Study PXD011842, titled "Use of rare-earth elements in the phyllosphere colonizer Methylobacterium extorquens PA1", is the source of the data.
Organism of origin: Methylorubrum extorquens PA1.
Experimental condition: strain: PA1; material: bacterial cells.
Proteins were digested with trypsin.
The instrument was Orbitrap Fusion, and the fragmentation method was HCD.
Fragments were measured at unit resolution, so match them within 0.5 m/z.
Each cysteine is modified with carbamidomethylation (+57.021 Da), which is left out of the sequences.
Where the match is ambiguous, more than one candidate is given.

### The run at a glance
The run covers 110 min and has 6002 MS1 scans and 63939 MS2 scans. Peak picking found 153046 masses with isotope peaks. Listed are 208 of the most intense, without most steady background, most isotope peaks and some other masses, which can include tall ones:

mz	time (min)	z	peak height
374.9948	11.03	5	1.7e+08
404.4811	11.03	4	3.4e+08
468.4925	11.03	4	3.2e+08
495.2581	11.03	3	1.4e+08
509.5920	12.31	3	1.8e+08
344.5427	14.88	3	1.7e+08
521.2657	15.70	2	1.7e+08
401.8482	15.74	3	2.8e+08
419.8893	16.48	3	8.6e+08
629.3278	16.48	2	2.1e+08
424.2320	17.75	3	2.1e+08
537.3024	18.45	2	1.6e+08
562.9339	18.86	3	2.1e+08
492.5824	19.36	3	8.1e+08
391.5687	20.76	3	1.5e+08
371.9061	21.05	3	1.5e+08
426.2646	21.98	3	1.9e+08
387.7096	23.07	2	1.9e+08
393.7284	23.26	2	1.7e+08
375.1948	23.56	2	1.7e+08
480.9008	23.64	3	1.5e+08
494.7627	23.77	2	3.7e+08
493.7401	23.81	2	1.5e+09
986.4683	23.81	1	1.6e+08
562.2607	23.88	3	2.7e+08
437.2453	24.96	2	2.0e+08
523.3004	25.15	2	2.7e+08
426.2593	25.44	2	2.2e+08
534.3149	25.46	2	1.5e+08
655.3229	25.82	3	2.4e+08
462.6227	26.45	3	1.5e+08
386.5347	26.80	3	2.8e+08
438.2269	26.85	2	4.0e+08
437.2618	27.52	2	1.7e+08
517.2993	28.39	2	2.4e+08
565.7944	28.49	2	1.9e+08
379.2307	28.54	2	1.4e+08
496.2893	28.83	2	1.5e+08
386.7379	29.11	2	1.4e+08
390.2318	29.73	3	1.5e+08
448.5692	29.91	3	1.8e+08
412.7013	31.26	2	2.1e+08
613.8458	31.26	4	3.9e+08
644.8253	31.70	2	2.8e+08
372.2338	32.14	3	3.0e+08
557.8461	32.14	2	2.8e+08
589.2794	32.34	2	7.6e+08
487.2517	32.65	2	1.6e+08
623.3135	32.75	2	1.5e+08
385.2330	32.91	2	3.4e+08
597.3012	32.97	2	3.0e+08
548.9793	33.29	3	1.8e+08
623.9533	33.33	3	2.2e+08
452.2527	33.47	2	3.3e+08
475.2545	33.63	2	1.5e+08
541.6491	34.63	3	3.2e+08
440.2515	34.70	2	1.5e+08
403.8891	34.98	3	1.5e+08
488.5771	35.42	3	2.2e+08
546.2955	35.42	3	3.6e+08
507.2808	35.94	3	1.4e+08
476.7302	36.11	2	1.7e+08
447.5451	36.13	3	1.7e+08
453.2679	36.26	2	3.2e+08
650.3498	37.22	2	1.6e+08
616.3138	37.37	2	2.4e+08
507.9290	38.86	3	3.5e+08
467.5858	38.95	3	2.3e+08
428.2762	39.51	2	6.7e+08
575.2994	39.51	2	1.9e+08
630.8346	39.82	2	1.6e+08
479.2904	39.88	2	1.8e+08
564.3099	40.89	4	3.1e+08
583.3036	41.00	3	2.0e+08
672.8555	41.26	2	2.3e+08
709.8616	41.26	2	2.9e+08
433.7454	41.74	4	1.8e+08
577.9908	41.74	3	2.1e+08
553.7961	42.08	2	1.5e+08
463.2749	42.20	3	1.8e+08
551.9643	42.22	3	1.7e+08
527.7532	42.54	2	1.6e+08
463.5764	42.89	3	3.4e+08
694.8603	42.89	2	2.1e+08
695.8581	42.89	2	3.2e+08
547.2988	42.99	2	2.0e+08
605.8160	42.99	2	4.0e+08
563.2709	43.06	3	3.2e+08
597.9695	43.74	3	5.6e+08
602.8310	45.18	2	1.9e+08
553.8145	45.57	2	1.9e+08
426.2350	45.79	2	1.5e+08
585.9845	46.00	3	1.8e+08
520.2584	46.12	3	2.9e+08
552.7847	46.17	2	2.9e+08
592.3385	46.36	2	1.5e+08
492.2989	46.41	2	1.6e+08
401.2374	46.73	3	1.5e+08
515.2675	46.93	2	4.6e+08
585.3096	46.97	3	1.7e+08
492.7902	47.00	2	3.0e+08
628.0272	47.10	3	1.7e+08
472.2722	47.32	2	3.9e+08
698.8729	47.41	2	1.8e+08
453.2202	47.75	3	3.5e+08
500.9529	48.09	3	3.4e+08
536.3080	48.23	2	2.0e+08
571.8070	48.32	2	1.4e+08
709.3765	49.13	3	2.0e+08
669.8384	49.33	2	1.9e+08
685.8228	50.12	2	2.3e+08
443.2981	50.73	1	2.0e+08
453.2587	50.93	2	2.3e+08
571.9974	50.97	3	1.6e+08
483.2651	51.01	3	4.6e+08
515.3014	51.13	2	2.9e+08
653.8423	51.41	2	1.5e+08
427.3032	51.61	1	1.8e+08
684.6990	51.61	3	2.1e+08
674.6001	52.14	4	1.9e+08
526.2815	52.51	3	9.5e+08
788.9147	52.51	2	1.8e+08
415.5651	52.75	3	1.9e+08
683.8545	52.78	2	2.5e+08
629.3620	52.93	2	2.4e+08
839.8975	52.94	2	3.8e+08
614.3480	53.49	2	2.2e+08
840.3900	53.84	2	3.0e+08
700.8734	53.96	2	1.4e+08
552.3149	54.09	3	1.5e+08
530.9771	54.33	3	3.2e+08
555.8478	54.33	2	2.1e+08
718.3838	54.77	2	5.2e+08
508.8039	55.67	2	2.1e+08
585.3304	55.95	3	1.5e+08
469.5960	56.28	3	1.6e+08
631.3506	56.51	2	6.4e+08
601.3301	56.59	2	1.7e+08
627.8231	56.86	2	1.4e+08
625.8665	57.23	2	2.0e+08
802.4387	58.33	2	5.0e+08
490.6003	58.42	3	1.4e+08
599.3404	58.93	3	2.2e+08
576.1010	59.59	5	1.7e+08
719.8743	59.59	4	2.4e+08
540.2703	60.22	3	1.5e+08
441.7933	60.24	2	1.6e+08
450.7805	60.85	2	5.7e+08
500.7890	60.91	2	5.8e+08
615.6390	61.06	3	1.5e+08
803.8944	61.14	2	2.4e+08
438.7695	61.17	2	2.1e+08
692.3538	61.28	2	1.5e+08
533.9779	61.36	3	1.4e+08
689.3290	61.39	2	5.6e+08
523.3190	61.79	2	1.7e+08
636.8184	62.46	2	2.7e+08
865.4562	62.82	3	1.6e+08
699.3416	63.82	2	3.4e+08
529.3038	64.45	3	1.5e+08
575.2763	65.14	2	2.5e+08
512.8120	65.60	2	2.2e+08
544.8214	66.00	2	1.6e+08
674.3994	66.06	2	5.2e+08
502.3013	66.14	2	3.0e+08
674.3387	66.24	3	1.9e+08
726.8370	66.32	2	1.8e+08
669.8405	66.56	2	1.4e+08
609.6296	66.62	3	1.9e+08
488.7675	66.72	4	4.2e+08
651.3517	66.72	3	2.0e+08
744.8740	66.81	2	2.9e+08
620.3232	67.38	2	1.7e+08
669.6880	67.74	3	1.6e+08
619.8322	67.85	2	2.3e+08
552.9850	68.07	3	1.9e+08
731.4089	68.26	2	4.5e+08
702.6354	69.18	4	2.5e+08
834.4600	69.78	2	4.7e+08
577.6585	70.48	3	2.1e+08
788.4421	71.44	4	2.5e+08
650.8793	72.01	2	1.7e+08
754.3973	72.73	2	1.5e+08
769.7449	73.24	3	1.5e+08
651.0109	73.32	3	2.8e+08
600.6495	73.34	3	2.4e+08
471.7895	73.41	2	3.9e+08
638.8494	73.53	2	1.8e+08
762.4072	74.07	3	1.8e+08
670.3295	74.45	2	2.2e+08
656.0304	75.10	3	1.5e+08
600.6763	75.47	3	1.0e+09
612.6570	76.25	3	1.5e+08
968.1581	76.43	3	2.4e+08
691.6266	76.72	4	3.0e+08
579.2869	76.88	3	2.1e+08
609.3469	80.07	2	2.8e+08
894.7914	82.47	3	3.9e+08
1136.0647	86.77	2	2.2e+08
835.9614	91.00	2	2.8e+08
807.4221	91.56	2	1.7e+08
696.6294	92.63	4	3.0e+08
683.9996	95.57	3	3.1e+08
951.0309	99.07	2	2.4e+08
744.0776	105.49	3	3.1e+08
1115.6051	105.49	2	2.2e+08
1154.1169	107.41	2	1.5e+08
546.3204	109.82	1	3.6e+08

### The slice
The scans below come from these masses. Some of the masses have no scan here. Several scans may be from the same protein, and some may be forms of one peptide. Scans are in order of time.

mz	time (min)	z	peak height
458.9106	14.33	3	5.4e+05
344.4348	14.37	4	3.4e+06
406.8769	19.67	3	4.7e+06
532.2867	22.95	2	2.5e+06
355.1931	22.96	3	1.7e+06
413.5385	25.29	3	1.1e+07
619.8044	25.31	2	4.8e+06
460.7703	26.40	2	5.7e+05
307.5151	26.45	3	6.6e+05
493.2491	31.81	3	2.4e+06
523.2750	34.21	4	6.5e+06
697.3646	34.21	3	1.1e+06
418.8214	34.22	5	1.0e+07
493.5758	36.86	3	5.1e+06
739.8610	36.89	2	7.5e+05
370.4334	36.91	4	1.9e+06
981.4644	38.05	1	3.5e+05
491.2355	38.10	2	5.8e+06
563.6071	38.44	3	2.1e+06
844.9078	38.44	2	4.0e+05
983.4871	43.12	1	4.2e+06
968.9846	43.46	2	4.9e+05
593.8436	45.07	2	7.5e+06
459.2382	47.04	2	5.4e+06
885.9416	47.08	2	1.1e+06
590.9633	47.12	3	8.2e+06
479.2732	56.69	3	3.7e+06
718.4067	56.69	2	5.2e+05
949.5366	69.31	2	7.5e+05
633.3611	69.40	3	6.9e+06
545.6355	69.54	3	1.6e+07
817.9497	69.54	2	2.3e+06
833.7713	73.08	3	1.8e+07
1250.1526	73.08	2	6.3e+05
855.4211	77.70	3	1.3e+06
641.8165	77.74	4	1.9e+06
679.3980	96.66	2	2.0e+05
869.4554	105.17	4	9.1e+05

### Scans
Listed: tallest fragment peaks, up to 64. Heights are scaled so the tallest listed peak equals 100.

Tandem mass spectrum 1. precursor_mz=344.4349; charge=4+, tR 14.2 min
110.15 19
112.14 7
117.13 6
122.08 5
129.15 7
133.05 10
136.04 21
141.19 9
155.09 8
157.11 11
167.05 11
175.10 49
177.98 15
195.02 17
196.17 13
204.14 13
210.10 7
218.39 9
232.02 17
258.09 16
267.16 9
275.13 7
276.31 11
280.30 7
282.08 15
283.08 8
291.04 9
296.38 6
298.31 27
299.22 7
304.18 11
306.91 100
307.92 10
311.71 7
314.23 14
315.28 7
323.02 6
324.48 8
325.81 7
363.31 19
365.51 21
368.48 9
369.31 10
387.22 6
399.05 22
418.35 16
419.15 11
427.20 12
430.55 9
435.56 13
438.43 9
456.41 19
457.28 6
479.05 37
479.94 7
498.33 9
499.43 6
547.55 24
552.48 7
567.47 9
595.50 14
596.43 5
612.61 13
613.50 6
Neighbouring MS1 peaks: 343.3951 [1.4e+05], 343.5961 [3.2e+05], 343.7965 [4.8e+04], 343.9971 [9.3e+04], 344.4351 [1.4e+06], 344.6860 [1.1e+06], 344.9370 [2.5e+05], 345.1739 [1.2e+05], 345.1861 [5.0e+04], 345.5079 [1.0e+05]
Rank 1: SGHHCALPALRR
Assignment confidence: 0.99
Protein: cysteine desulfurase (KEC54_06695, A0AAX3WM19, Methylorubrum extorquens)
Assignments:
- y1, 175.10
- y5²⁺, 306.91
- y6²⁺, 363.31
- y7²⁺, 399.05
- y8²⁺, 479.05
- y9²⁺, 547.55
- b3, 282.08
- b4²⁺, 210.10
- b6²⁺, 325.81
- y4-NH3, 498.33
- a2, 117.13
- imm H, 110.15

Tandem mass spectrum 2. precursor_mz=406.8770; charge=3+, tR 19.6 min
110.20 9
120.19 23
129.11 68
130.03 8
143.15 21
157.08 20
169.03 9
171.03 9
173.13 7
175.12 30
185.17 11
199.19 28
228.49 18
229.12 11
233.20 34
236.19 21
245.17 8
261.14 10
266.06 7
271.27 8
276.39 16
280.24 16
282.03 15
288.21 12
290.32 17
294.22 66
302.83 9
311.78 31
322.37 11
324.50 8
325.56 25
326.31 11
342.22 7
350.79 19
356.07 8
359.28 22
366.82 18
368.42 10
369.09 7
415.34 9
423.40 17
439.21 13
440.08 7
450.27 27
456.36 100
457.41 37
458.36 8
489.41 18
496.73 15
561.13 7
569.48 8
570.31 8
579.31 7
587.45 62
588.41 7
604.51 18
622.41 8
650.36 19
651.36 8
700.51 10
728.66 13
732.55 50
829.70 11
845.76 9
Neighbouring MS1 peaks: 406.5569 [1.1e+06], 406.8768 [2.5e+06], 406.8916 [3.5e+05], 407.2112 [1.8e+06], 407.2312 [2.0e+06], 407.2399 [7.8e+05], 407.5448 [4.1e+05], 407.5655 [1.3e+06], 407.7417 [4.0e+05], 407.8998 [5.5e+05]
Against scan 1, this peptide measures about 156.10 Da lighter. Recurring here: scan 1's b3, b6²⁺ and y1.
Rank 1: SGHHCALPALR
Assignment confidence: 0.99
Protein: cysteine desulfurase (KEC54_06695, A0AAX3WM19, Methylorubrum extorquens)
Assignments:
- y1, 175.12
- y2, 288.21
- y3, 359.28
- y4, 456.36
- y5, 569.48
- b3, 282.03
- b5, 579.31
- b5²⁺, 290.32
- b6, 650.36
- b6²⁺, 325.56
- y1-H2O, 157.08
- y2-NH3, 271.27
- y3-NH3, 342.22
- b5-H2O, 561.13
- imm H, 110.20
- y4+i, 457.41
- b6+i, 651.36

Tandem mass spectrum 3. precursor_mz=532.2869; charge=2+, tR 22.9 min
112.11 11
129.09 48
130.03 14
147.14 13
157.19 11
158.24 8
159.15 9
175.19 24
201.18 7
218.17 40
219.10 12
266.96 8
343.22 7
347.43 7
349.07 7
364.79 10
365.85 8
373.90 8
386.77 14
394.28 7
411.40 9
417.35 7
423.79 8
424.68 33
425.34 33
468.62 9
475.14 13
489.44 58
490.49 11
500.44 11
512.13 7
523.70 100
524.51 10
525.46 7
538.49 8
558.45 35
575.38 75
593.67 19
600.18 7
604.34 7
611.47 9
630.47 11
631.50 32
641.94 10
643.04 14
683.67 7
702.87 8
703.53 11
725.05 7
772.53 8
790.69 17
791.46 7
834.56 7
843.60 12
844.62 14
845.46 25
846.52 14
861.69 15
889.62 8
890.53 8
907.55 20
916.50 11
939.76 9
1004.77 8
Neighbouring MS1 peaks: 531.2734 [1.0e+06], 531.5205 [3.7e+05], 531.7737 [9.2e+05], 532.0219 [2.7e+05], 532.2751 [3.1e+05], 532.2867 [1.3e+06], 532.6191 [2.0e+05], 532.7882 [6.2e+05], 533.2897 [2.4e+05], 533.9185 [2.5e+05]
Rank 1: RFGVDQSVR
Assignment confidence: 0.99
Protein: cysteine desulfurase (KEC54_06695, A0AAX3WM19, Methylorubrum extorquens)
Assignments:
- y1, 175.19
- y4, 489.44
- y5, 604.34
- y6, 703.53
- y8, 907.55
- b5, 575.38
- y1-H2O, 157.19
- y8-NH3, 890.53
- b7-H2O, 772.53
- a1, 129.09
- precursor-H2O²⁺, 523.70
- y4+i, 490.49

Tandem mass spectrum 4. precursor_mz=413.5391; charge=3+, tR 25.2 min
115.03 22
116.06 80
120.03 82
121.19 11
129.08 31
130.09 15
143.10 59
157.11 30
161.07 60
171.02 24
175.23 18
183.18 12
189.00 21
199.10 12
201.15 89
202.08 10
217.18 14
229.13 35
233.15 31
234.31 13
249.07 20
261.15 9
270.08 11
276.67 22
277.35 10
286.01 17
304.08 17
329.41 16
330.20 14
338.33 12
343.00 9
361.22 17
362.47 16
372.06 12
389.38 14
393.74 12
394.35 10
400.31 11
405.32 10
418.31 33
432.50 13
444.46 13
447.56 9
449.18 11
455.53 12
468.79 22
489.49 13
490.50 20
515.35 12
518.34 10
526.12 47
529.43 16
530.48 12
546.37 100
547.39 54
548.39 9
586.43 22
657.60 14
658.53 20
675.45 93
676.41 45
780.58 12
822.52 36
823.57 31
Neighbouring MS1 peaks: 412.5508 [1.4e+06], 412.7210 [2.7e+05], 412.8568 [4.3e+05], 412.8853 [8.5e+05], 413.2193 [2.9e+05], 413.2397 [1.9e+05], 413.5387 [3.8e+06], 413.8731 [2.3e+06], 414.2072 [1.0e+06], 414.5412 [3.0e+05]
Rank 1: STDLFEGGREK
Assignment confidence: 0.99
Protein: cysteine desulfurase (KEC54_06695, A0AAX3WM19, Methylorubrum extorquens)
Assignments:
- y3, 432.50
- y4, 489.49
- y5, 546.37
- y6, 675.45
- y7, 822.52
- y9²⁺, 526.12
- b3, 304.08
- y1-H2O, 129.08
- a2, 161.07
- y6²⁺ or b6-H2O²⁺, 338.33
- imm F, 120.03
- y6+i, 676.41

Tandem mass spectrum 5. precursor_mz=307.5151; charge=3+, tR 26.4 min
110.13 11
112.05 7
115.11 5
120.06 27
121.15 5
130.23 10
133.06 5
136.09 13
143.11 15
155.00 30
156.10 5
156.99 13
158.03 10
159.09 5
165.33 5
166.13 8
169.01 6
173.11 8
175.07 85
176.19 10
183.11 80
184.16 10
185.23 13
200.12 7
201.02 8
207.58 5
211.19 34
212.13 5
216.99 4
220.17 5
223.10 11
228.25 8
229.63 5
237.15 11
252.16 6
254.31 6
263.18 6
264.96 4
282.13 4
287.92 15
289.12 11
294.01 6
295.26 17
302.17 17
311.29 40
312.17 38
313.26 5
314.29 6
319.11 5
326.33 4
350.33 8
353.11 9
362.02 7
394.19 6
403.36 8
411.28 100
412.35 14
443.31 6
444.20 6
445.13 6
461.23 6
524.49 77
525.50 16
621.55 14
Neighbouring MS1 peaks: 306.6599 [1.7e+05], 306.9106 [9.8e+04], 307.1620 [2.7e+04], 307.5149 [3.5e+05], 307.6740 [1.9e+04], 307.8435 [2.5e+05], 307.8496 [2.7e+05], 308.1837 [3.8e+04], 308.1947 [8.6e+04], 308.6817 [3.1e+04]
Rank 1: EAVPLVHR
Assignment confidence: 0.99
Protein: SGNH/GDSL hydrolase family protein (KEC54_04950, A0AAX3WJA9, Methylorubrum extorquens)
Assignments:
- y1, 175.07
- y3, 411.28
- y4, 524.49
- y5, 621.55
- y5²⁺, 311.29
- b2, 201.02
- y2-NH3, 295.26
- b2-H2O, 183.11
- b3-H2O, 282.13
- a2, 173.11
- imm H, 110.13
- y3+i, 412.35
- y4+i, 525.50

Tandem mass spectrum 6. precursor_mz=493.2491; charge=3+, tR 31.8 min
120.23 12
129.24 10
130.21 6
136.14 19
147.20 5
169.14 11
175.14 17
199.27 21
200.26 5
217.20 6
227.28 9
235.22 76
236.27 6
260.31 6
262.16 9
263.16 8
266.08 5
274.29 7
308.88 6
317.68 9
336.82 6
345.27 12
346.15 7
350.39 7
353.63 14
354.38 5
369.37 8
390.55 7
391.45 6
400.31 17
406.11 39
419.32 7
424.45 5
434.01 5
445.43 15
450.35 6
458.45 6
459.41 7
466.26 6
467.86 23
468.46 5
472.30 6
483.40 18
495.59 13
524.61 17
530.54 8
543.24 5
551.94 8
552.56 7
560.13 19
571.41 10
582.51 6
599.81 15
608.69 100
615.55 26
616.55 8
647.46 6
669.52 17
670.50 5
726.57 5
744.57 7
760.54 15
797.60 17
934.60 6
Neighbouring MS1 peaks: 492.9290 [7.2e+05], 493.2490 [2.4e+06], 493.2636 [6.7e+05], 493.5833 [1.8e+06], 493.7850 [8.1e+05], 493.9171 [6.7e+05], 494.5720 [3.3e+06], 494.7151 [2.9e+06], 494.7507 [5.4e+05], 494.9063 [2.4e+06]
Rank 1: DFPALHQSVNGHR
Assignment confidence: 0.99
Protein: cysteine desulfurase (KEC54_06695, A0AAX3WM19, Methylorubrum extorquens)
Assignments:
- y1, 175.14
- y3, 369.37
- y4, 483.40
- y5, 582.51
- y6, 669.52
- y7, 797.60
- y8, 934.60
- y8²⁺, 467.86
- y9²⁺, 524.61
- y10²⁺, 560.13
- y11²⁺, 608.69
- a2, 235.22
- imm F, 120.23
- y6+i, 670.50

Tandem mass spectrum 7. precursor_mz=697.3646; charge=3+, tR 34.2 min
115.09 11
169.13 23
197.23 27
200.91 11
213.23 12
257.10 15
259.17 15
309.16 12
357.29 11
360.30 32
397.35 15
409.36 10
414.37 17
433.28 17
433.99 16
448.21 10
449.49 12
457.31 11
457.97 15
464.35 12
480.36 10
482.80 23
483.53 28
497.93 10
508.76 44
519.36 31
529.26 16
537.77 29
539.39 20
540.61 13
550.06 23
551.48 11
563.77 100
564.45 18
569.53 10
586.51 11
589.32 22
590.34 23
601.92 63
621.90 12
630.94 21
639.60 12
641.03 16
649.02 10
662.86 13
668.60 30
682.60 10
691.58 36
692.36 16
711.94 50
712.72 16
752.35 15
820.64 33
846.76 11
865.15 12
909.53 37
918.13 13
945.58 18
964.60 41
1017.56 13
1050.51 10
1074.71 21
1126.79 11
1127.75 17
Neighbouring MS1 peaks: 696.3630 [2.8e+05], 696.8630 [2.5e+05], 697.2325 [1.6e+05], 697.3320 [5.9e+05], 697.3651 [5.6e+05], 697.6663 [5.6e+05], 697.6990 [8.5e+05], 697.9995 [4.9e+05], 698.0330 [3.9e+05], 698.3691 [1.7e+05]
Rank 1: VTSHGSVPAGAPFDVEHVRK
Assignment confidence: 0.90
Protein: cysteine desulfurase (KEC54_06695, A0AAX3WM19, Methylorubrum extorquens)
Assignments:
- y4, 539.39
- y5, 668.60
- y9, 1126.79
- y17³⁺, 601.92
- y18²⁺, 945.58
- b4²⁺, 213.23
- b6, 569.53
- b11, 964.60
- b11²⁺, 482.80
- b19³⁺, 649.02
- b5-H2O, 464.35
- b6-H2O, 551.48
- b17³⁺ or y9²⁺, 563.77
- b15²⁺ or y13²⁺, 711.94
- precursor-H2O³⁺, 691.58

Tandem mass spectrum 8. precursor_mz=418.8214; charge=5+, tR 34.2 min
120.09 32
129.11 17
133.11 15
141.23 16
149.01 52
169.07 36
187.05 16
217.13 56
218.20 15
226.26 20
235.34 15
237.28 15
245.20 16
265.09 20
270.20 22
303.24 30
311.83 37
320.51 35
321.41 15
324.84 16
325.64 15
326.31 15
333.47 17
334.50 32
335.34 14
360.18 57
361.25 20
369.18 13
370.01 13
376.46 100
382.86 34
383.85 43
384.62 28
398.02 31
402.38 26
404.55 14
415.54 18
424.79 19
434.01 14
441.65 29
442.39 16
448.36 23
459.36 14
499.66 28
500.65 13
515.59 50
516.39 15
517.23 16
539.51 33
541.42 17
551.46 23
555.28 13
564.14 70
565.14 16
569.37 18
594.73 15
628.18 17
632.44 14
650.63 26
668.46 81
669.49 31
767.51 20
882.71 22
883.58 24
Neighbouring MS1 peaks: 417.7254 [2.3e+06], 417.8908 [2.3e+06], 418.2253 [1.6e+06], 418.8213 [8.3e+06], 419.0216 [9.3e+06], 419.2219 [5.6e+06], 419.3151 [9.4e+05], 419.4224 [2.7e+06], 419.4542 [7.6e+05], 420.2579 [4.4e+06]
Rank 1: VTSHGSVPAGAPFDVEHVRK
Assignment confidence: 0.99
Protein: cysteine desulfurase (KEC54_06695, A0AAX3WM19, Methylorubrum extorquens)
Assignments:
- y2, 303.24
- y3, 402.38
- y4, 539.51
- y6, 767.51
- y7, 882.71
- y8²⁺, 515.59
- y11²⁺, 628.18
- b6, 569.37
- b3-H2O or y4²⁺, 270.20
- y5 or b7, 668.46
- precursor-H2O⁵⁺, 415.54
- imm F, 120.09

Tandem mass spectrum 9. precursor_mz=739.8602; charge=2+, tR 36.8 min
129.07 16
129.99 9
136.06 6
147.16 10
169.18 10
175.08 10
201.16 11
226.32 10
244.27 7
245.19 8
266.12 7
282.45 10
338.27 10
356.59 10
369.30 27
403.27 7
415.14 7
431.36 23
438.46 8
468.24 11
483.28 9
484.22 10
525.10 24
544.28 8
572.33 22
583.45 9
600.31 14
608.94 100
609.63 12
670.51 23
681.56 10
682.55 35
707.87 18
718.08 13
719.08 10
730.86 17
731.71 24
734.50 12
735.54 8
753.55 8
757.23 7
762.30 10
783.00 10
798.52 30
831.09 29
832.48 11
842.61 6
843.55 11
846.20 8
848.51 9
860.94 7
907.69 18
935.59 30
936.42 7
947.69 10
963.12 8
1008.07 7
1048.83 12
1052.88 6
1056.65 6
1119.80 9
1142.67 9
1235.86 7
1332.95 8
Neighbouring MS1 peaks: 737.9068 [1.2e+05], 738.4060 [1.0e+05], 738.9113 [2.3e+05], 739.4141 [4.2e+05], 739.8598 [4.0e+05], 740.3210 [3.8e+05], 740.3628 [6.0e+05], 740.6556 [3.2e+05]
Compared with scan 6, the neutral mass is about 0.98 Da heavier. Shared peaks include that scan's y3, y9²⁺ and y11²⁺.
Rank 1: DFPALHQSVN(deam)GHR
Assignment confidence: 0.98
Protein: cysteine desulfurase (KEC54_06695, A0AAX3WM19, Methylorubrum extorquens)
Assignments:
- y3, 369.30
- y4, 484.22
- y5, 583.45
- y6, 670.51
- y7, 798.52
- y8, 935.59
- y9²⁺, 525.10
- y10, 1119.80
- y11²⁺, 608.94
- y12²⁺, 682.55
- b4, 431.36
- b5, 544.28
- b6, 681.56
- b2-H2O, 245.19
- a4, 403.27
- precursor-H2O²⁺, 730.86
- y8+i, 936.42

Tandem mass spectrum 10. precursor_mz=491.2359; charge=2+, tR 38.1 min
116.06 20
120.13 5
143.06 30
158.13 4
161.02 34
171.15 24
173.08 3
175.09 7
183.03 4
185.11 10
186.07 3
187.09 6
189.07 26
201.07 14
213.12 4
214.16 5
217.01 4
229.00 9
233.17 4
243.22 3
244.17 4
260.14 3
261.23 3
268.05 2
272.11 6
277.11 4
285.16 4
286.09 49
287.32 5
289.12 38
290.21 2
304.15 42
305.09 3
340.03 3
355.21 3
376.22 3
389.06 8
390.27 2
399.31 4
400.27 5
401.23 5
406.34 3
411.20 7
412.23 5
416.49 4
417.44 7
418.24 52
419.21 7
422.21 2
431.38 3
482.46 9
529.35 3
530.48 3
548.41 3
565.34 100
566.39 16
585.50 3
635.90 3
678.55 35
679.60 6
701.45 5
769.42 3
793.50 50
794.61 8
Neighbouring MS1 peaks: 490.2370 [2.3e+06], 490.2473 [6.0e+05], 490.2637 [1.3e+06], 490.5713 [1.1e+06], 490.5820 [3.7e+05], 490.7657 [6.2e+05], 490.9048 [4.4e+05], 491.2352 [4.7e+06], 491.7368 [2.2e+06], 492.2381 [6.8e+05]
Against scan 4, the neutral mass is about 257.14 Da lighter. Shared peaks include scan 4's b3. Moved by the same mass: that scan's y3 to 175.09 (y1 here), y5 to 289.12 (y3 here), y6 to 418.24 (y4 here), y7 to 565.34 (y5 here).
Rank 1: STDLFEGGR
Assignment confidence: 0.99
Protein: cysteine desulfurase (KEC54_06695, A0AAX3WM19, Methylorubrum extorquens)
Assignments:
- y1, 175.09
- y3, 289.12
- y4, 418.24
- y5, 565.34
- y6, 678.55
- y7, 793.50
- b2, 189.07
- b3, 304.15
- y1-NH3, 158.13
- y2-H2O, 214.16
- y4-NH3, 401.23
- b2-H2O, 171.15
- b3-H2O, 286.09
- b4-H2O, 399.31
- a2, 161.02
- precursor-H2O²⁺, 482.46
- imm F, 120.13
- y4+i, 419.21
- y5+i, 566.39
- y6+i, 679.60
- y7+i, 794.61

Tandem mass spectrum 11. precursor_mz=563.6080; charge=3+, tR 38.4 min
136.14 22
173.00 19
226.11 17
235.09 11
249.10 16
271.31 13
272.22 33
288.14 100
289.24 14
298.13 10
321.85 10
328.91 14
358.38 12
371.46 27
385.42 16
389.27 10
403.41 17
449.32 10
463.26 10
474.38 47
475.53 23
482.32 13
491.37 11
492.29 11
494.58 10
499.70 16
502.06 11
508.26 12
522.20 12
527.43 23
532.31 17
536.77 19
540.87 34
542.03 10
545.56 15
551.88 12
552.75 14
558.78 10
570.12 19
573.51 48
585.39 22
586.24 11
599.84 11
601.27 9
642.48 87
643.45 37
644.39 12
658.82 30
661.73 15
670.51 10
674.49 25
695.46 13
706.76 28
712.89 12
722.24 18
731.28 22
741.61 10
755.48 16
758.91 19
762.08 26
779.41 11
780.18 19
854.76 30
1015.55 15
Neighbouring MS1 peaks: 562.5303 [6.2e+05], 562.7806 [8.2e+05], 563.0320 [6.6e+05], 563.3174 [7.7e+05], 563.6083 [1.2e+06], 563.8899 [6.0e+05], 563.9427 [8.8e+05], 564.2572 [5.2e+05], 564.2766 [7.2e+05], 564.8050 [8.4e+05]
Rank 1: LDEREEGGETVADLR
Assignment confidence: 0.99
Protein: 3-phosphoshikimate 1-carboxyvinyltransferase (aroA, B7KZL6, Methylorubrum extorquens)
Assignments:
- y2, 288.14
- y3, 403.41
- y4, 474.38
- y5, 573.51
- y6, 674.49
- y13²⁺, 731.28
- b3, 358.38
- b9, 1015.55
- b9²⁺, 508.26
- b10²⁺, 558.78
- y2-NH3, 271.31
- b6-NH3, 755.48

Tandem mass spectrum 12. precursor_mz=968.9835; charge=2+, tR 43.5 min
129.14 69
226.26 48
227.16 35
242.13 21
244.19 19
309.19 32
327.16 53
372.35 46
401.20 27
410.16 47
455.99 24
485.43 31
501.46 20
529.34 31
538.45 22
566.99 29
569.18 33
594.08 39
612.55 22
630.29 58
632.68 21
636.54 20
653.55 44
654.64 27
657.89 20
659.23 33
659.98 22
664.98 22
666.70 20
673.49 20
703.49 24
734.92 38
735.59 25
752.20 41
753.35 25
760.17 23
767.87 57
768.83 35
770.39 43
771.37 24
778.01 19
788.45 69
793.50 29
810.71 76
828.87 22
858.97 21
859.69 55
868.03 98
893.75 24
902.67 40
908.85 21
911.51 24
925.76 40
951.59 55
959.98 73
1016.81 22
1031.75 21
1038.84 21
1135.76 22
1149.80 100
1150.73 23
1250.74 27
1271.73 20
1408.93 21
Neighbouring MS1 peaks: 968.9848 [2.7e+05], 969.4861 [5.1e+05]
Rank 1: SDPTQTGTPGSGPTPALKQP
Assignment confidence: 0.99
Protein: SGNH/GDSL hydrolase family protein (KEC54_04950, A0AAX3WJA9, Methylorubrum extorquens)
Assignments:
- y2, 244.19
- y3, 372.35
- y4, 485.43
- y6, 653.55
- y9, 908.85
- y12, 1149.80
- y13, 1250.74
- y15, 1408.93
- y18²⁺, 868.03
- y19²⁺, 925.76
- b4, 401.20
- b5, 529.34
- b6, 630.29
- b8, 788.45
- b19²⁺, 911.51
- y2-H2O, 226.26
- y5-H2O, 538.45
- y6-NH3, 636.54
- b6-H2O, 612.55
- b8-H2O, 770.39
- a5, 501.46
- precursor-H2O²⁺, 959.98
- y12+i, 1150.73

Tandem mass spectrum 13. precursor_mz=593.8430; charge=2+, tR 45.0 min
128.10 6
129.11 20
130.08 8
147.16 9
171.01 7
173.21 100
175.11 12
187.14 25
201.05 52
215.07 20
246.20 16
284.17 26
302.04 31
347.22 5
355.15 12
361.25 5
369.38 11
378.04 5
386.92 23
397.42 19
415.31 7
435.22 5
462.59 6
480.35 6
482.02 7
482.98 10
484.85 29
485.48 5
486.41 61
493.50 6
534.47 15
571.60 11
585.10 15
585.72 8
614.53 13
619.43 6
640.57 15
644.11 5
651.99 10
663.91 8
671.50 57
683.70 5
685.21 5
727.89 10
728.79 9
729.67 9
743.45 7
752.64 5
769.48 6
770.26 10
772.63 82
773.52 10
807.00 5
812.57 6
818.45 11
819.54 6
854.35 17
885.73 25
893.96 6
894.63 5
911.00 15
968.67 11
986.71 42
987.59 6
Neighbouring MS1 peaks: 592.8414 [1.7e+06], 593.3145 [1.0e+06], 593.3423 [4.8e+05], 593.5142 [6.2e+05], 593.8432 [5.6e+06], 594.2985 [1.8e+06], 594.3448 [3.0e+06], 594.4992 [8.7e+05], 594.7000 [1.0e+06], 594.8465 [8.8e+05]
Rank 1: TVTLTGQPTLR
Assignment confidence: 0.95
Protein: 3-phosphoshikimate 1-carboxyvinyltransferase (aroA, B7KZL6, Methylorubrum extorquens)
Assignments:
- y1, 175.11
- y4, 486.41
- y5, 614.53
- y6, 671.50
- y7, 772.63
- y7²⁺, 386.92
- y8, 885.73
- y9, 986.71
- b2, 201.05
- b3, 302.04
- b4, 415.31
- y9-H2O, 968.67
- b3-H2O, 284.17
- b4-H2O, 397.42
- a2, 173.21
- precursor-H2O²⁺, 585.10
- y7+i, 773.52
- y9+i, 987.59

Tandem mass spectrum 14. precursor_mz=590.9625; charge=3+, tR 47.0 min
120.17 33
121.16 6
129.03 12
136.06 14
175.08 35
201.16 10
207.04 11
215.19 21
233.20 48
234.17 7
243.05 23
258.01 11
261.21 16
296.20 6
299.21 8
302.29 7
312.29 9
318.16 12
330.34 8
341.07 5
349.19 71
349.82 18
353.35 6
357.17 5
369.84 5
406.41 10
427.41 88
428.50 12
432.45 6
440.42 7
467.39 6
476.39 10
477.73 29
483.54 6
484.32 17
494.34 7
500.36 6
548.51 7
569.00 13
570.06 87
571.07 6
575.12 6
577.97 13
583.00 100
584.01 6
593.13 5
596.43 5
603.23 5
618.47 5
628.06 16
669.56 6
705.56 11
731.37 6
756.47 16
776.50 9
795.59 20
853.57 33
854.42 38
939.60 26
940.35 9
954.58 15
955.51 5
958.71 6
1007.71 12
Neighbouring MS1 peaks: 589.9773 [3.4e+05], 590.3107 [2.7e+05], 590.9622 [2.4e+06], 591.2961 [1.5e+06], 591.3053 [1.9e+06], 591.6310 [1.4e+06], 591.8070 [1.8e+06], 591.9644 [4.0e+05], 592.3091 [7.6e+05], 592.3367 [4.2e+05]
Rank 1: LFGAEVTVTPSGEGGHGR
Assignment confidence: 0.99
Protein: 3-phosphoshikimate 1-carboxyvinyltransferase (aroA, B7KZL6, Methylorubrum extorquens)
Assignments:
- y1, 175.08
- y5, 483.54
- y7, 669.56
- y8, 756.47
- y9, 853.57
- y9²⁺, 427.41
- y10, 954.58
- y10²⁺, 477.73
- y12²⁺, 577.97
- b2, 261.21
- b3, 318.16
- y2-NH3, 215.19
- y12-H2O²⁺, 569.00
- y13-H2O²⁺, 618.47
- b5-H2O, 500.36
- a2, 233.20
- imm F, 120.17
- y10+i, 955.51

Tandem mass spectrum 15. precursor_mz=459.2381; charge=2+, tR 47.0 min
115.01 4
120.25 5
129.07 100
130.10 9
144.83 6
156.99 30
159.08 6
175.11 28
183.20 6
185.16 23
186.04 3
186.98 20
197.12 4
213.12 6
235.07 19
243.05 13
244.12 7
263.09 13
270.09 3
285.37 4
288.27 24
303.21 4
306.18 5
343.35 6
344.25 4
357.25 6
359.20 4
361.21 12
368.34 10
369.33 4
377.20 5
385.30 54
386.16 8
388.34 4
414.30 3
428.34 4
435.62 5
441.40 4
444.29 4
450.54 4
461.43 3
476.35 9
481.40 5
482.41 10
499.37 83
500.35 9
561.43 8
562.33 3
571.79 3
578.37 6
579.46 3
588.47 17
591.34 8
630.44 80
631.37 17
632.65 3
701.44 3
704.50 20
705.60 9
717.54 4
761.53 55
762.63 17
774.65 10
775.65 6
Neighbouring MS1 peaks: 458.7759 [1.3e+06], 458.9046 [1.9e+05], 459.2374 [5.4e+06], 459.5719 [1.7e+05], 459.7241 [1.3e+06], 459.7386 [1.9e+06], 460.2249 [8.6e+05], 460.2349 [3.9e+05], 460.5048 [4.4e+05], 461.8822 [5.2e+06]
Rank 1: GVMMNPLR
Assignment confidence: 0.99
Protein: 3-phosphoshikimate 1-carboxyvinyltransferase (aroA, B7KZL6, Methylorubrum extorquens)
Assignments:
- y1, 175.11
- y3, 385.30
- y4, 499.37
- y5, 630.44
- y6, 761.53
- b2, 156.99
- y3-NH3, 368.34
- y4-NH3, 482.41
- a2, 129.07
- y2 or b3, 288.27
- y3-NH3+i, 369.33
- y3+i, 386.16
- y4+i, 500.35
- y5+i, 631.37
- y6+i, 762.63

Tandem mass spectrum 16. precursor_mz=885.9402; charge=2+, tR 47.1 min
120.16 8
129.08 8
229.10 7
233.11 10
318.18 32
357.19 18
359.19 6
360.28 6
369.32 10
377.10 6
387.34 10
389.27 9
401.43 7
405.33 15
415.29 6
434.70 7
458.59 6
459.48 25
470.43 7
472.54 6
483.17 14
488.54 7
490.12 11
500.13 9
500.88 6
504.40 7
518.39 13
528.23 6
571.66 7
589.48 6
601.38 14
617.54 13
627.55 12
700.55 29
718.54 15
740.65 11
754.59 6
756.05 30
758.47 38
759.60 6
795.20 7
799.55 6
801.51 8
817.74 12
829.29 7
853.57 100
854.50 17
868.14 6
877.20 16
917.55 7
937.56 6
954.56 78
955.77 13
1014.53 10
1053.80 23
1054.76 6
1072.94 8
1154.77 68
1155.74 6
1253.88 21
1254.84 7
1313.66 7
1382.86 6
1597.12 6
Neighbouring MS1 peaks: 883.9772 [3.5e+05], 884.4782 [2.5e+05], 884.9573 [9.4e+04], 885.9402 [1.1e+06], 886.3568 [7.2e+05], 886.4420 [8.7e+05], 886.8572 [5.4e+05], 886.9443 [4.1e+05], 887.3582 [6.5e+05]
Same neutral mass as scan 14, in a different charge state and at about the same time. Recurring here: that scan's b3, y5, y9 and y10.
Rank 1: LFGAEVTVTPSGEGGHGR
Assignment confidence: 0.99
Protein: 3-phosphoshikimate 1-carboxyvinyltransferase (aroA, B7KZL6, Methylorubrum extorquens)
Assignments:
- y3, 369.32
- y5, 483.17
- y9, 853.57
- y10, 954.56
- y11, 1053.80
- y12, 1154.77
- y13, 1253.88
- y13²⁺, 627.55
- y14, 1382.86
- y16²⁺, 756.05
- b3, 318.18
- b4, 389.27
- b5, 518.39
- b6, 617.54
- b7, 718.54
- b8, 817.74
- b17, 1597.12
- y10-NH3, 937.56
- b7-H2O, 700.55
- b8-H2O, 799.55
- a6, 589.48
- precursor-H2O²⁺, 877.20
- imm F, 120.16
- y9+i, 854.50
- y11+i, 1054.76
- y12+i, 1155.74
- y13+i, 1254.84

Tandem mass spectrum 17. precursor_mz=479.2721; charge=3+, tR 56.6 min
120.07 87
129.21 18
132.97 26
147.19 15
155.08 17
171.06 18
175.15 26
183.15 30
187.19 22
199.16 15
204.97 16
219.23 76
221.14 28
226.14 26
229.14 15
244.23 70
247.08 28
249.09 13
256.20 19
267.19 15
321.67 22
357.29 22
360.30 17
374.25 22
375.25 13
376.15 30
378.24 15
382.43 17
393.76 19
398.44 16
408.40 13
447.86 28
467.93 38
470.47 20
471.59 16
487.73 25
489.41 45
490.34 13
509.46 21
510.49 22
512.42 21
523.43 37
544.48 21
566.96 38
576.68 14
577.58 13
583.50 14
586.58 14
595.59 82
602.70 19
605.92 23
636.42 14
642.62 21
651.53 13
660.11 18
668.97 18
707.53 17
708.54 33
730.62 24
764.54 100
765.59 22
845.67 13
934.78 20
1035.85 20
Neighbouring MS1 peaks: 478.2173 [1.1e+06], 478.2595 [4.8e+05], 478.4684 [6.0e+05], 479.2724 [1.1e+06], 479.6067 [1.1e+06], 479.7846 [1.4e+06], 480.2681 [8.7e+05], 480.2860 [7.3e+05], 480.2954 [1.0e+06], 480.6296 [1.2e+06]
Rank 1: VFGPTGIGALYGKR
Assignment confidence: 0.99
Protein: cysteine desulfurase (KEC54_06695, A0AAX3WM19, Methylorubrum extorquens)
Assignments:
- y1, 175.15
- y3, 360.30
- y4, 523.43
- y5, 636.42
- y6, 707.53
- y7, 764.54
- y9, 934.78
- y9²⁺, 467.93
- y11²⁺, 566.96
- y12²⁺, 595.59
- y13²⁺, 668.97
- b2, 247.08
- b2-H2O, 229.14
- a2, 219.23
- imm F, 120.07
- y7+i, 765.59

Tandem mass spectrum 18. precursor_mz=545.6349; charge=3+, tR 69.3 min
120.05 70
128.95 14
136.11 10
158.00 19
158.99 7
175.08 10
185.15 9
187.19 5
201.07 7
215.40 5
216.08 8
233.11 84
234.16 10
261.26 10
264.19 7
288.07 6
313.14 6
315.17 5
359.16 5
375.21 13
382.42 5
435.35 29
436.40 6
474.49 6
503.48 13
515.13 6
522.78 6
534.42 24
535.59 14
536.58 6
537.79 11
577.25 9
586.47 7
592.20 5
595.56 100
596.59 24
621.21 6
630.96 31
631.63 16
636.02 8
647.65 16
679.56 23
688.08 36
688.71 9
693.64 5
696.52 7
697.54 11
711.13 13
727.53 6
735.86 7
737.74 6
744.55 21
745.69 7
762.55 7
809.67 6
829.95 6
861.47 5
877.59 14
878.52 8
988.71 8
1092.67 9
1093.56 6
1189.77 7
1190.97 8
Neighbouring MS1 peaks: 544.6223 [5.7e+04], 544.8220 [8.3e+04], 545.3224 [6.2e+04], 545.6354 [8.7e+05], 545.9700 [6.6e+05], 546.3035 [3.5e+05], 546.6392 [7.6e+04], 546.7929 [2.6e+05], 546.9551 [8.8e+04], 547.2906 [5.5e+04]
Rank 1: FLNAPSKDDIVFLR
Assignment confidence: 0.99
Protein: cysteine desulfurase (KEC54_06695, A0AAX3WM19, Methylorubrum extorquens)
Assignments:
- y1, 175.08
- y3, 435.35
- y4, 534.42
- y5, 647.65
- y6, 762.55
- y7, 877.59
- y8²⁺, 503.48
- y9, 1092.67
- y10, 1189.77
- y10²⁺, 595.56
- y11²⁺, 630.96
- y12²⁺, 688.08
- b2, 261.26
- b3, 375.21
- y10-H2O²⁺, 586.47
- a2, 233.11
- y13²⁺ or y6-H2O, 744.55
- imm F, 120.05
- y3+i, 436.40
- y7+i, 878.52
- y9+i, 1093.56

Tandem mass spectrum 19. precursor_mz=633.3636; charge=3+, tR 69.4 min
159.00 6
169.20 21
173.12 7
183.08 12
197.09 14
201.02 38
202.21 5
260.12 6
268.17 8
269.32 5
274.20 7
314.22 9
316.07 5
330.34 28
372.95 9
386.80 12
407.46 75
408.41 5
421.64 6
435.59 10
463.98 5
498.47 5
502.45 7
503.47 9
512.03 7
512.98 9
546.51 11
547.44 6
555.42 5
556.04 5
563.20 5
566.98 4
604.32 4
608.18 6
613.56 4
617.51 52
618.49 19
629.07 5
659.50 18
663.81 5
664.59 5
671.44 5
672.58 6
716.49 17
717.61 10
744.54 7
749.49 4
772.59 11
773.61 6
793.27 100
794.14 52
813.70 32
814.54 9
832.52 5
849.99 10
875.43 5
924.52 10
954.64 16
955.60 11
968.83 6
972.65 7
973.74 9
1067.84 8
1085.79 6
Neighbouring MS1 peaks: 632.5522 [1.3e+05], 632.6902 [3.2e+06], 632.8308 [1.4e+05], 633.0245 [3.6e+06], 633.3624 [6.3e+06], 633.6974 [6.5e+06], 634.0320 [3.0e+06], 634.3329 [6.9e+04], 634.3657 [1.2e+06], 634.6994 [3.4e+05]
Rank 1: EAIPIRYELPVASAQIK
Assignment confidence: 0.99
Protein: 3-phosphoshikimate 1-carboxyvinyltransferase (aroA, B7KZL6, Methylorubrum extorquens)
Assignments:
- y5, 546.51
- y6, 617.51
- y7, 716.49
- y8, 813.70
- y8²⁺, 407.46
- y9²⁺, 463.98
- y13²⁺, 744.54
- y14²⁺, 793.27
- y15²⁺, 849.99
- b2, 201.02
- b3, 314.22
- b8, 972.65
- b9, 1085.79
- b2-H2O, 183.08
- b8-H2O, 954.64
- a2, 173.12
- y6+i, 618.49
- y7+i, 717.61
- y8+i, 814.54
- b8-H2O+i, 955.60

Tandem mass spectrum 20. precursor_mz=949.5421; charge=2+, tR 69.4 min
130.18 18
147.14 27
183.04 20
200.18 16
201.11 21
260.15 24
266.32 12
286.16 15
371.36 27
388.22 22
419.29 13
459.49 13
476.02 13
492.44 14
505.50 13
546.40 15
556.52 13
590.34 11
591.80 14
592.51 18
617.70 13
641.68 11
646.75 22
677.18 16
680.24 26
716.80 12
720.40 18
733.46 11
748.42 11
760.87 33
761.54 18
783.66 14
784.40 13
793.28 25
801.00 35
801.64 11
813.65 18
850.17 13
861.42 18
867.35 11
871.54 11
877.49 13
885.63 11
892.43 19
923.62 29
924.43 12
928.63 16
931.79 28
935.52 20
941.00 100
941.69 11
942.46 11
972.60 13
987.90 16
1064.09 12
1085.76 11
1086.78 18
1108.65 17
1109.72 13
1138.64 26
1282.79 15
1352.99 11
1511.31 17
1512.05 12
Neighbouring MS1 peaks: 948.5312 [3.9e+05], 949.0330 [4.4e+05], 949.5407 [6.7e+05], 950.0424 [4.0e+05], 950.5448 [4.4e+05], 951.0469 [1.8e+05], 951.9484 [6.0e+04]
The same neutral mass as scan 19, in a different charge state and at about the same time. Recurring here: that scan's b2, b8, b9, y5, y8 and y14²⁺.
Rank 1: EAIPIRYELPVASAQIK
Assignment confidence: 0.99
Protein: 3-phosphoshikimate 1-carboxyvinyltransferase (aroA, B7KZL6, Methylorubrum extorquens)
Assignments:
- y1, 147.14
- y2, 260.15
- y3, 388.22
- y4, 459.49
- y5, 546.40
- y8, 813.65
- y14²⁺, 793.28
- b2, 201.11
- b6, 680.24
- b8, 972.60
- b9, 1085.76
- y1-NH3, 130.18
- b2-H2O, 183.04
- a3, 286.16
- precursor-H2O²⁺, 941.00

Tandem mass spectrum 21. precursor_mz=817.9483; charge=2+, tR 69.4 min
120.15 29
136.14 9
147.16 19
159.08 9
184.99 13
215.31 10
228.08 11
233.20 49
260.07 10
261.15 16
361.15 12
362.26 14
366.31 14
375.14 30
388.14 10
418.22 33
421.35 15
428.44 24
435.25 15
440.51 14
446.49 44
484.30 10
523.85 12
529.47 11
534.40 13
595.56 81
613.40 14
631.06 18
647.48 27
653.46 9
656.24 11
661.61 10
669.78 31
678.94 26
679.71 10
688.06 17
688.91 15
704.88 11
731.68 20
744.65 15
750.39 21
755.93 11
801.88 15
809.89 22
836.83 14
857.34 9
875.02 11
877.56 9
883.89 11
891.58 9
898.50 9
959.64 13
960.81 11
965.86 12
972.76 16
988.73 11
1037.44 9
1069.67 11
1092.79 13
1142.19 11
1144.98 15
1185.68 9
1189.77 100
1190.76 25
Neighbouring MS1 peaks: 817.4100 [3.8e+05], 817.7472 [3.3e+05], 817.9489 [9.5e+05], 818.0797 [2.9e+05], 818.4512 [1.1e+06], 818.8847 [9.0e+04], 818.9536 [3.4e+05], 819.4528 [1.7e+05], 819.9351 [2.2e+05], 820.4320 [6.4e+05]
The same neutral mass as scan 18, in a different charge state and at about the same time. Recurring here: scan 18's y4, y5, y7, y9, y10, y10²⁺, y11²⁺ and y12²⁺.
Rank 1: FLNAPSKDDIVFLR
Assignment confidence: 0.99
Protein: cysteine desulfurase (KEC54_06695, A0AAX3WM19, Methylorubrum extorquens)
Assignments:
- y3, 435.25
- y4, 534.40
- y5, 647.48
- y7, 877.56
- y9, 1092.79
- y10, 1189.77
- y10²⁺, 595.56
- y11²⁺, 631.06
- y12²⁺, 688.06
- b2, 261.15
- b3, 375.14
- b4, 446.49
- b6-NH3, 613.40
- a2, 233.20
- a4 or y3-NH3, 418.22
- y10+i, 1190.76

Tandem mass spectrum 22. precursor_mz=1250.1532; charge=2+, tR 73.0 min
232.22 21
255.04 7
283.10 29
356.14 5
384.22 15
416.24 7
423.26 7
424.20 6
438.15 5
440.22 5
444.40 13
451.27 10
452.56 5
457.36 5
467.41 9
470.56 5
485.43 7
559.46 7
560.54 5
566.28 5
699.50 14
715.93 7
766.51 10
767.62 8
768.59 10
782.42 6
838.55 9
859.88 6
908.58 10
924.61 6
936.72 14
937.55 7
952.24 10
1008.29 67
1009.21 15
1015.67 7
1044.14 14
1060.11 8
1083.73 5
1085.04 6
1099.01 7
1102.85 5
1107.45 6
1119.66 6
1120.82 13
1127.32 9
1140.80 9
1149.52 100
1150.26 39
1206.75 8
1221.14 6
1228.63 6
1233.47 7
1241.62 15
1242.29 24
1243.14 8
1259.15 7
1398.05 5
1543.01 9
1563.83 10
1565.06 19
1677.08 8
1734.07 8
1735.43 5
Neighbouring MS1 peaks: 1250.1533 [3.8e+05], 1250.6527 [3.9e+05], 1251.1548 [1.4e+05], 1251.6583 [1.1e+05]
Rank 1: TTPNAPALGLPTGNAGDLAHADLVGR
Assignment confidence: 0.90
Protein: cysteine desulfurase (KEC54_06695, A0AAX3WM19, Methylorubrum extorquens)
Assignments:
- y2, 232.22
- y4, 444.40
- y5, 559.46
- y8, 838.55
- y16, 1563.83
- y16²⁺, 782.42
- y17, 1677.08
- y18, 1734.07
- y21²⁺, 1008.29
- y24²⁺, 1149.52
- b5, 485.43
- b8, 766.51
- b10, 936.72
- b5-H2O, 467.41
- b11-H2O, 1015.67
- a5, 457.36
- a10, 908.58
- b10+i, 937.55

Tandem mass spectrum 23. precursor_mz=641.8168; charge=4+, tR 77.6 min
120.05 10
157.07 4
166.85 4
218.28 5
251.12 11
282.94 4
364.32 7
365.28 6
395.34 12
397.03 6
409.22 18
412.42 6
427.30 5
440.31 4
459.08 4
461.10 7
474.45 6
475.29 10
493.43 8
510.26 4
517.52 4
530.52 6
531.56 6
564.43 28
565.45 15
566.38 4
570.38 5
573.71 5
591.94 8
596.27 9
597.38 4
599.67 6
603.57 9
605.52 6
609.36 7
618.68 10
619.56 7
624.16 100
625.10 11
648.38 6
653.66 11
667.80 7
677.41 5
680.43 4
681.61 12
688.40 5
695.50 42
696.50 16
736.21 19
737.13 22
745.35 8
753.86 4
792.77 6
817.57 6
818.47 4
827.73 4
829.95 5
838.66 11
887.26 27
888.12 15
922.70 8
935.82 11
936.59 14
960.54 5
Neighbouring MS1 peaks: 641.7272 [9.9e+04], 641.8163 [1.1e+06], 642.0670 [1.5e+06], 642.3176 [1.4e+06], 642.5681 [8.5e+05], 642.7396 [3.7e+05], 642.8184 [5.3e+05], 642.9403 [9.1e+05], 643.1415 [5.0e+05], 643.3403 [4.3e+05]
Rank 1: HLLEAMPPWQGGGHMIEDVTFAK
Assignment confidence: 0.99
Protein: cysteine desulfurase (KEC54_06695, A0AAX3WM19, Methylorubrum extorquens)
Assignments:
- y2, 218.28
- y6, 680.43
- y8, 922.70
- y13²⁺, 681.61
- y14²⁺, 745.35
- y15²⁺, 838.66
- y16²⁺, 887.26
- y16³⁺, 591.94
- y17²⁺, 935.82
- b2, 251.12
- b3, 364.32
- b4, 493.43
- b5, 564.43
- b6, 695.50
- b4-H2O, 475.29
- b6-H2O, 677.41
- y17³⁺ or y11²⁺, 624.16
- imm F, 120.05
- b6+i, 696.50

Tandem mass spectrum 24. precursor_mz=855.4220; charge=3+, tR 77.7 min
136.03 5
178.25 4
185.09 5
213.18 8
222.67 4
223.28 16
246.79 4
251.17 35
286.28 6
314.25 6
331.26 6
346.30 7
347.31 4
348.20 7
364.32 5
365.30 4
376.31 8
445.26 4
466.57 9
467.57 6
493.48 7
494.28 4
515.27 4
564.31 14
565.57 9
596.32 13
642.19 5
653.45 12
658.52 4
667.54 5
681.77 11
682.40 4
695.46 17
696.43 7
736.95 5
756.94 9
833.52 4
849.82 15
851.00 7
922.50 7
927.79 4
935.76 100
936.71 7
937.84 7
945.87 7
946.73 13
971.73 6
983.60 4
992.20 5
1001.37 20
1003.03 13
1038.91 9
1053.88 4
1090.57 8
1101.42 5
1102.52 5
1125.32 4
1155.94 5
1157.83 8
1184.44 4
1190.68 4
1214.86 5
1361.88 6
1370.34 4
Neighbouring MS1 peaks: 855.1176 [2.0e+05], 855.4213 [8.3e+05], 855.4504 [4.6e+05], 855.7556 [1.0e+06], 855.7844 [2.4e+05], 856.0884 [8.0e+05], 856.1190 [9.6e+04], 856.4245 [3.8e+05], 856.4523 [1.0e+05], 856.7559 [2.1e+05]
Same neutral mass as scan 23, at another charge and at about the same time. The peaks in common include scan 23's b2, b3, b4, b5, b6, y8, y13²⁺ and y17²⁺.
Rank 1: HLLEAMPPWQGGGHMIEDVTFAK
Assignment confidence: 0.99
Protein: cysteine desulfurase (KEC54_06695, A0AAX3WM19, Methylorubrum extorquens)
Assignments:
- y4, 466.57
- y5, 565.57
- y8, 922.50
- y10, 1190.68
- y13, 1361.88
- y13²⁺, 681.77
- y17²⁺, 935.76
- y18²⁺, 1001.37
- y21²⁺, 1157.83
- b2, 251.17
- b3, 364.32
- b4, 493.48
- b5, 564.31
- b6, 695.46
- b3-H2O, 346.30
- a2, 223.28
- precursor-H2O³⁺, 849.82
- b6+i, 696.43

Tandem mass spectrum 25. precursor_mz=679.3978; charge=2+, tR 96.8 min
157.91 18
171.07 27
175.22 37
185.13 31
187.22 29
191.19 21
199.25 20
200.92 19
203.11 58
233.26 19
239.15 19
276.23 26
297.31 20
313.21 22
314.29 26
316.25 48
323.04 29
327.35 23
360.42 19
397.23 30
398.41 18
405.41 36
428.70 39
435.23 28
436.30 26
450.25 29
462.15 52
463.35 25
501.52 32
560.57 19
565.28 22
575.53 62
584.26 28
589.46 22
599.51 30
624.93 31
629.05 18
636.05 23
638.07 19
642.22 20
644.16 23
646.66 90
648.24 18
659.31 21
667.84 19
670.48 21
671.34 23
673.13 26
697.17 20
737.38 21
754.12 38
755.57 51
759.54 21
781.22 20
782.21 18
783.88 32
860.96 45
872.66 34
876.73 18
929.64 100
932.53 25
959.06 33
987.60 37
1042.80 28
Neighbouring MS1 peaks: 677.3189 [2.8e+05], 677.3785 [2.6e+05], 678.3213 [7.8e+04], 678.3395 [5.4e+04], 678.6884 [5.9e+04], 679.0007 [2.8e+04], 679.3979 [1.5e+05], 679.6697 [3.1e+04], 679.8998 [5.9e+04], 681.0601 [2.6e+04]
Rank 1: AMILGLLAIGETR
Assignment confidence: 0.99
Protein: a variant or close relative of 3-phosphoshikimate 1-carboxyvinyltransferase (aroA, B7KZL6, Methylorubrum extorquens)
Assignments:
- y2, 276.23
- y3, 405.41
- y4, 462.15
- y5, 575.53
- y6, 646.66
- y7, 759.54
- y8, 872.66
- y9, 929.64
- y10, 1042.80
- y12²⁺, 644.16
- b2, 203.11
- b3, 316.25
- b6, 599.51
- b2-H2O, 185.13
- y1 or a2, 175.22
- precursor-H2O²⁺, 670.48

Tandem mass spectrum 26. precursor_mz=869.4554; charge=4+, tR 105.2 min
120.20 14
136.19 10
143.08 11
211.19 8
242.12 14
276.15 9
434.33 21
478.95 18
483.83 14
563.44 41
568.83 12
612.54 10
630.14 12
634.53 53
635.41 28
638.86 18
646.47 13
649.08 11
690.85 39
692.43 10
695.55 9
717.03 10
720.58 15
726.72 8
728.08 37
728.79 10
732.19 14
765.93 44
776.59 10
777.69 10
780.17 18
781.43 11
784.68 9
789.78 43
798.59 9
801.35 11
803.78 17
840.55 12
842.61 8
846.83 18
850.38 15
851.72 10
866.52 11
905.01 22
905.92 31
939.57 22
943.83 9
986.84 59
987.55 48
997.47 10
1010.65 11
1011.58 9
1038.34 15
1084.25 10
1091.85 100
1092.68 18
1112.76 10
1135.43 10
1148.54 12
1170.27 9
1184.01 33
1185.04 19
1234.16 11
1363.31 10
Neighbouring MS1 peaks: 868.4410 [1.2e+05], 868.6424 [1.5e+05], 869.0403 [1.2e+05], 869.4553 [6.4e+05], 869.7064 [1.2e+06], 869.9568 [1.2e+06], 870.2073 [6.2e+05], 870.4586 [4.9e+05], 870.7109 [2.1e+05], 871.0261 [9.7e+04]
Rank 1: LKGVDVPAERAPSMIDEYPILAVAASFAEGTTR
Assignment confidence: 0.99
Protein: 3-phosphoshikimate 1-carboxyvinyltransferase (aroA, B7KZL6, Methylorubrum extorquens)
Assignments:
- y2, 276.15
- y4, 434.33
- y5, 563.44
- y6, 634.53
- y7, 781.43
- y9, 939.57
- y10, 1010.65
- y22²⁺, 1170.27
- b2, 242.12
- b6, 612.54
- b11²⁺, 568.83
- b14²⁺, 726.72
- b16²⁺, 840.55
- b17²⁺, 905.01
- b18²⁺, 986.84
- b19³⁺, 690.85
- b20²⁺, 1091.85
- b20³⁺, 728.08
- b21²⁺, 1148.54
- b21³⁺, 765.93
- b22²⁺, 1184.01
- b22³⁺, 789.78
- y21-H2O²⁺, 1112.76
- b7-NH3, 692.43
- imm F, 120.20
- imm Y, 136.19
- y6+i, 635.41

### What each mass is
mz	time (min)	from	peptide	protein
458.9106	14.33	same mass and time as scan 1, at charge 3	SGHHCALPALRR	cysteine desulfurase (A0AAX3WM19)
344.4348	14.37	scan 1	SGHHCALPALRR	cysteine desulfurase (A0AAX3WM19)
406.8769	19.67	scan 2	SGHHCALPALR	cysteine desulfurase (A0AAX3WM19)
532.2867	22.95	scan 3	RFGVDQSVR	cysteine desulfurase (A0AAX3WM19)
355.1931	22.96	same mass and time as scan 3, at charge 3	RFGVDQSVR	cysteine desulfurase (A0AAX3WM19)
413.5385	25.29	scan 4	STDLFEGGREK	cysteine desulfurase (A0AAX3WM19)
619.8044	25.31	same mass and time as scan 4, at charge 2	STDLFEGGREK	cysteine desulfurase (A0AAX3WM19)
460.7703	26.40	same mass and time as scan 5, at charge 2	EAVPLVHR	SGNH/GDSL hydrolase family protein (A0AAX3WJA9)
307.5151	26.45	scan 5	EAVPLVHR	SGNH/GDSL hydrolase family protein (A0AAX3WJA9)
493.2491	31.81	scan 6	DFPALHQSVNGHR	cysteine desulfurase (A0AAX3WM19)
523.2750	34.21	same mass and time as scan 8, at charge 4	VTSHGSVPAGAPFDVEHVRK	cysteine desulfurase (A0AAX3WM19)
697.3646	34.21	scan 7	VTSHGSVPAGAPFDVEHVRK	cysteine desulfurase (A0AAX3WM19)
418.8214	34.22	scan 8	VTSHGSVPAGAPFDVEHVRK	cysteine desulfurase (A0AAX3WM19)
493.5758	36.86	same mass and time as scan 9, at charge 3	DFPALHQSVN(deam)GHR	cysteine desulfurase (A0AAX3WM19)
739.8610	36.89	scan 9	DFPALHQSVN(deam)GHR	cysteine desulfurase (A0AAX3WM19)
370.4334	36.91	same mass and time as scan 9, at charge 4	DFPALHQSVN(deam)GHR	cysteine desulfurase (A0AAX3WM19)
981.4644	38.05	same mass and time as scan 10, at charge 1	STDLFEGGR	cysteine desulfurase (A0AAX3WM19)
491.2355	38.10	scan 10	STDLFEGGR	cysteine desulfurase (A0AAX3WM19)
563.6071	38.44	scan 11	LDEREEGGETVADLR	aroA
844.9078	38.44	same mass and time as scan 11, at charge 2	LDEREEGGETVADLR	aroA
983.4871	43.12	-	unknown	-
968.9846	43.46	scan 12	SDPTQTGTPGSGPTPALKQP	SGNH/GDSL hydrolase family protein (A0AAX3WJA9)
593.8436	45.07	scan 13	TVTLTGQPTLR	aroA
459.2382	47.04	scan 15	GVMMNPLR	aroA
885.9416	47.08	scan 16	LFGAEVTVTPSGEGGHGR	aroA
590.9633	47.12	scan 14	LFGAEVTVTPSGEGGHGR	aroA
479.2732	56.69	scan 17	VFGPTGIGALYGKR	cysteine desulfurase (A0AAX3WM19)
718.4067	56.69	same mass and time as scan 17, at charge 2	VFGPTGIGALYGKR	cysteine desulfurase (A0AAX3WM19)
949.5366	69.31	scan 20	EAIPIRYELPVASAQIK	aroA
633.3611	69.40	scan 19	EAIPIRYELPVASAQIK	aroA
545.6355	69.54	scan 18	FLNAPSKDDIVFLR	cysteine desulfurase (A0AAX3WM19)
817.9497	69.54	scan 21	FLNAPSKDDIVFLR	cysteine desulfurase (A0AAX3WM19)
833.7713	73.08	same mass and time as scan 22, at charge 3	TTPNAPALGLPTGNAGDLAHADLVGR	cysteine desulfurase (A0AAX3WM19)
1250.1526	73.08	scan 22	TTPNAPALGLPTGNAGDLAHADLVGR	cysteine desulfurase (A0AAX3WM19)
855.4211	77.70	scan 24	HLLEAMPPWQGGGHMIEDVTFAK	cysteine desulfurase (A0AAX3WM19)
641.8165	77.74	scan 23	HLLEAMPPWQGGGHMIEDVTFAK	cysteine desulfurase (A0AAX3WM19)
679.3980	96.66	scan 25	AMILGLLAIGETR	a variant or close relative of aroA
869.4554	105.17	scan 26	LKGVDVPAERAPSMIDEYPILAVAASFAEGTTR	aroA

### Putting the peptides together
- Scans 1, 2, 3, 4, 6, 7, 8, 9, 10, 17, 18, 21, 22, 23 and 24: 11 peptides of cysteine desulfurase (KEC54_06695, A0AAX3WM19, Methylorubrum extorquens). These scans cover residues 2-27, 261-293, 335-345, 349-362, 497-533 and 630-649 of its 674 residues.
- Scans 5 and 12: 2 peptides of SGNH/GDSL hydrolase family protein (KEC54_04950, A0AAX3WJA9, Methylorubrum extorquens). These scans cover residues 220-227 and 308-327 of its 327 residues.
- Scans 11, 13, 14, 15, 16, 19, 20, 25 and 26: 7 peptides of 3-phosphoshikimate 1-carboxyvinyltransferase (aroA, B7KZL6, Methylorubrum extorquens) or of its close relatives.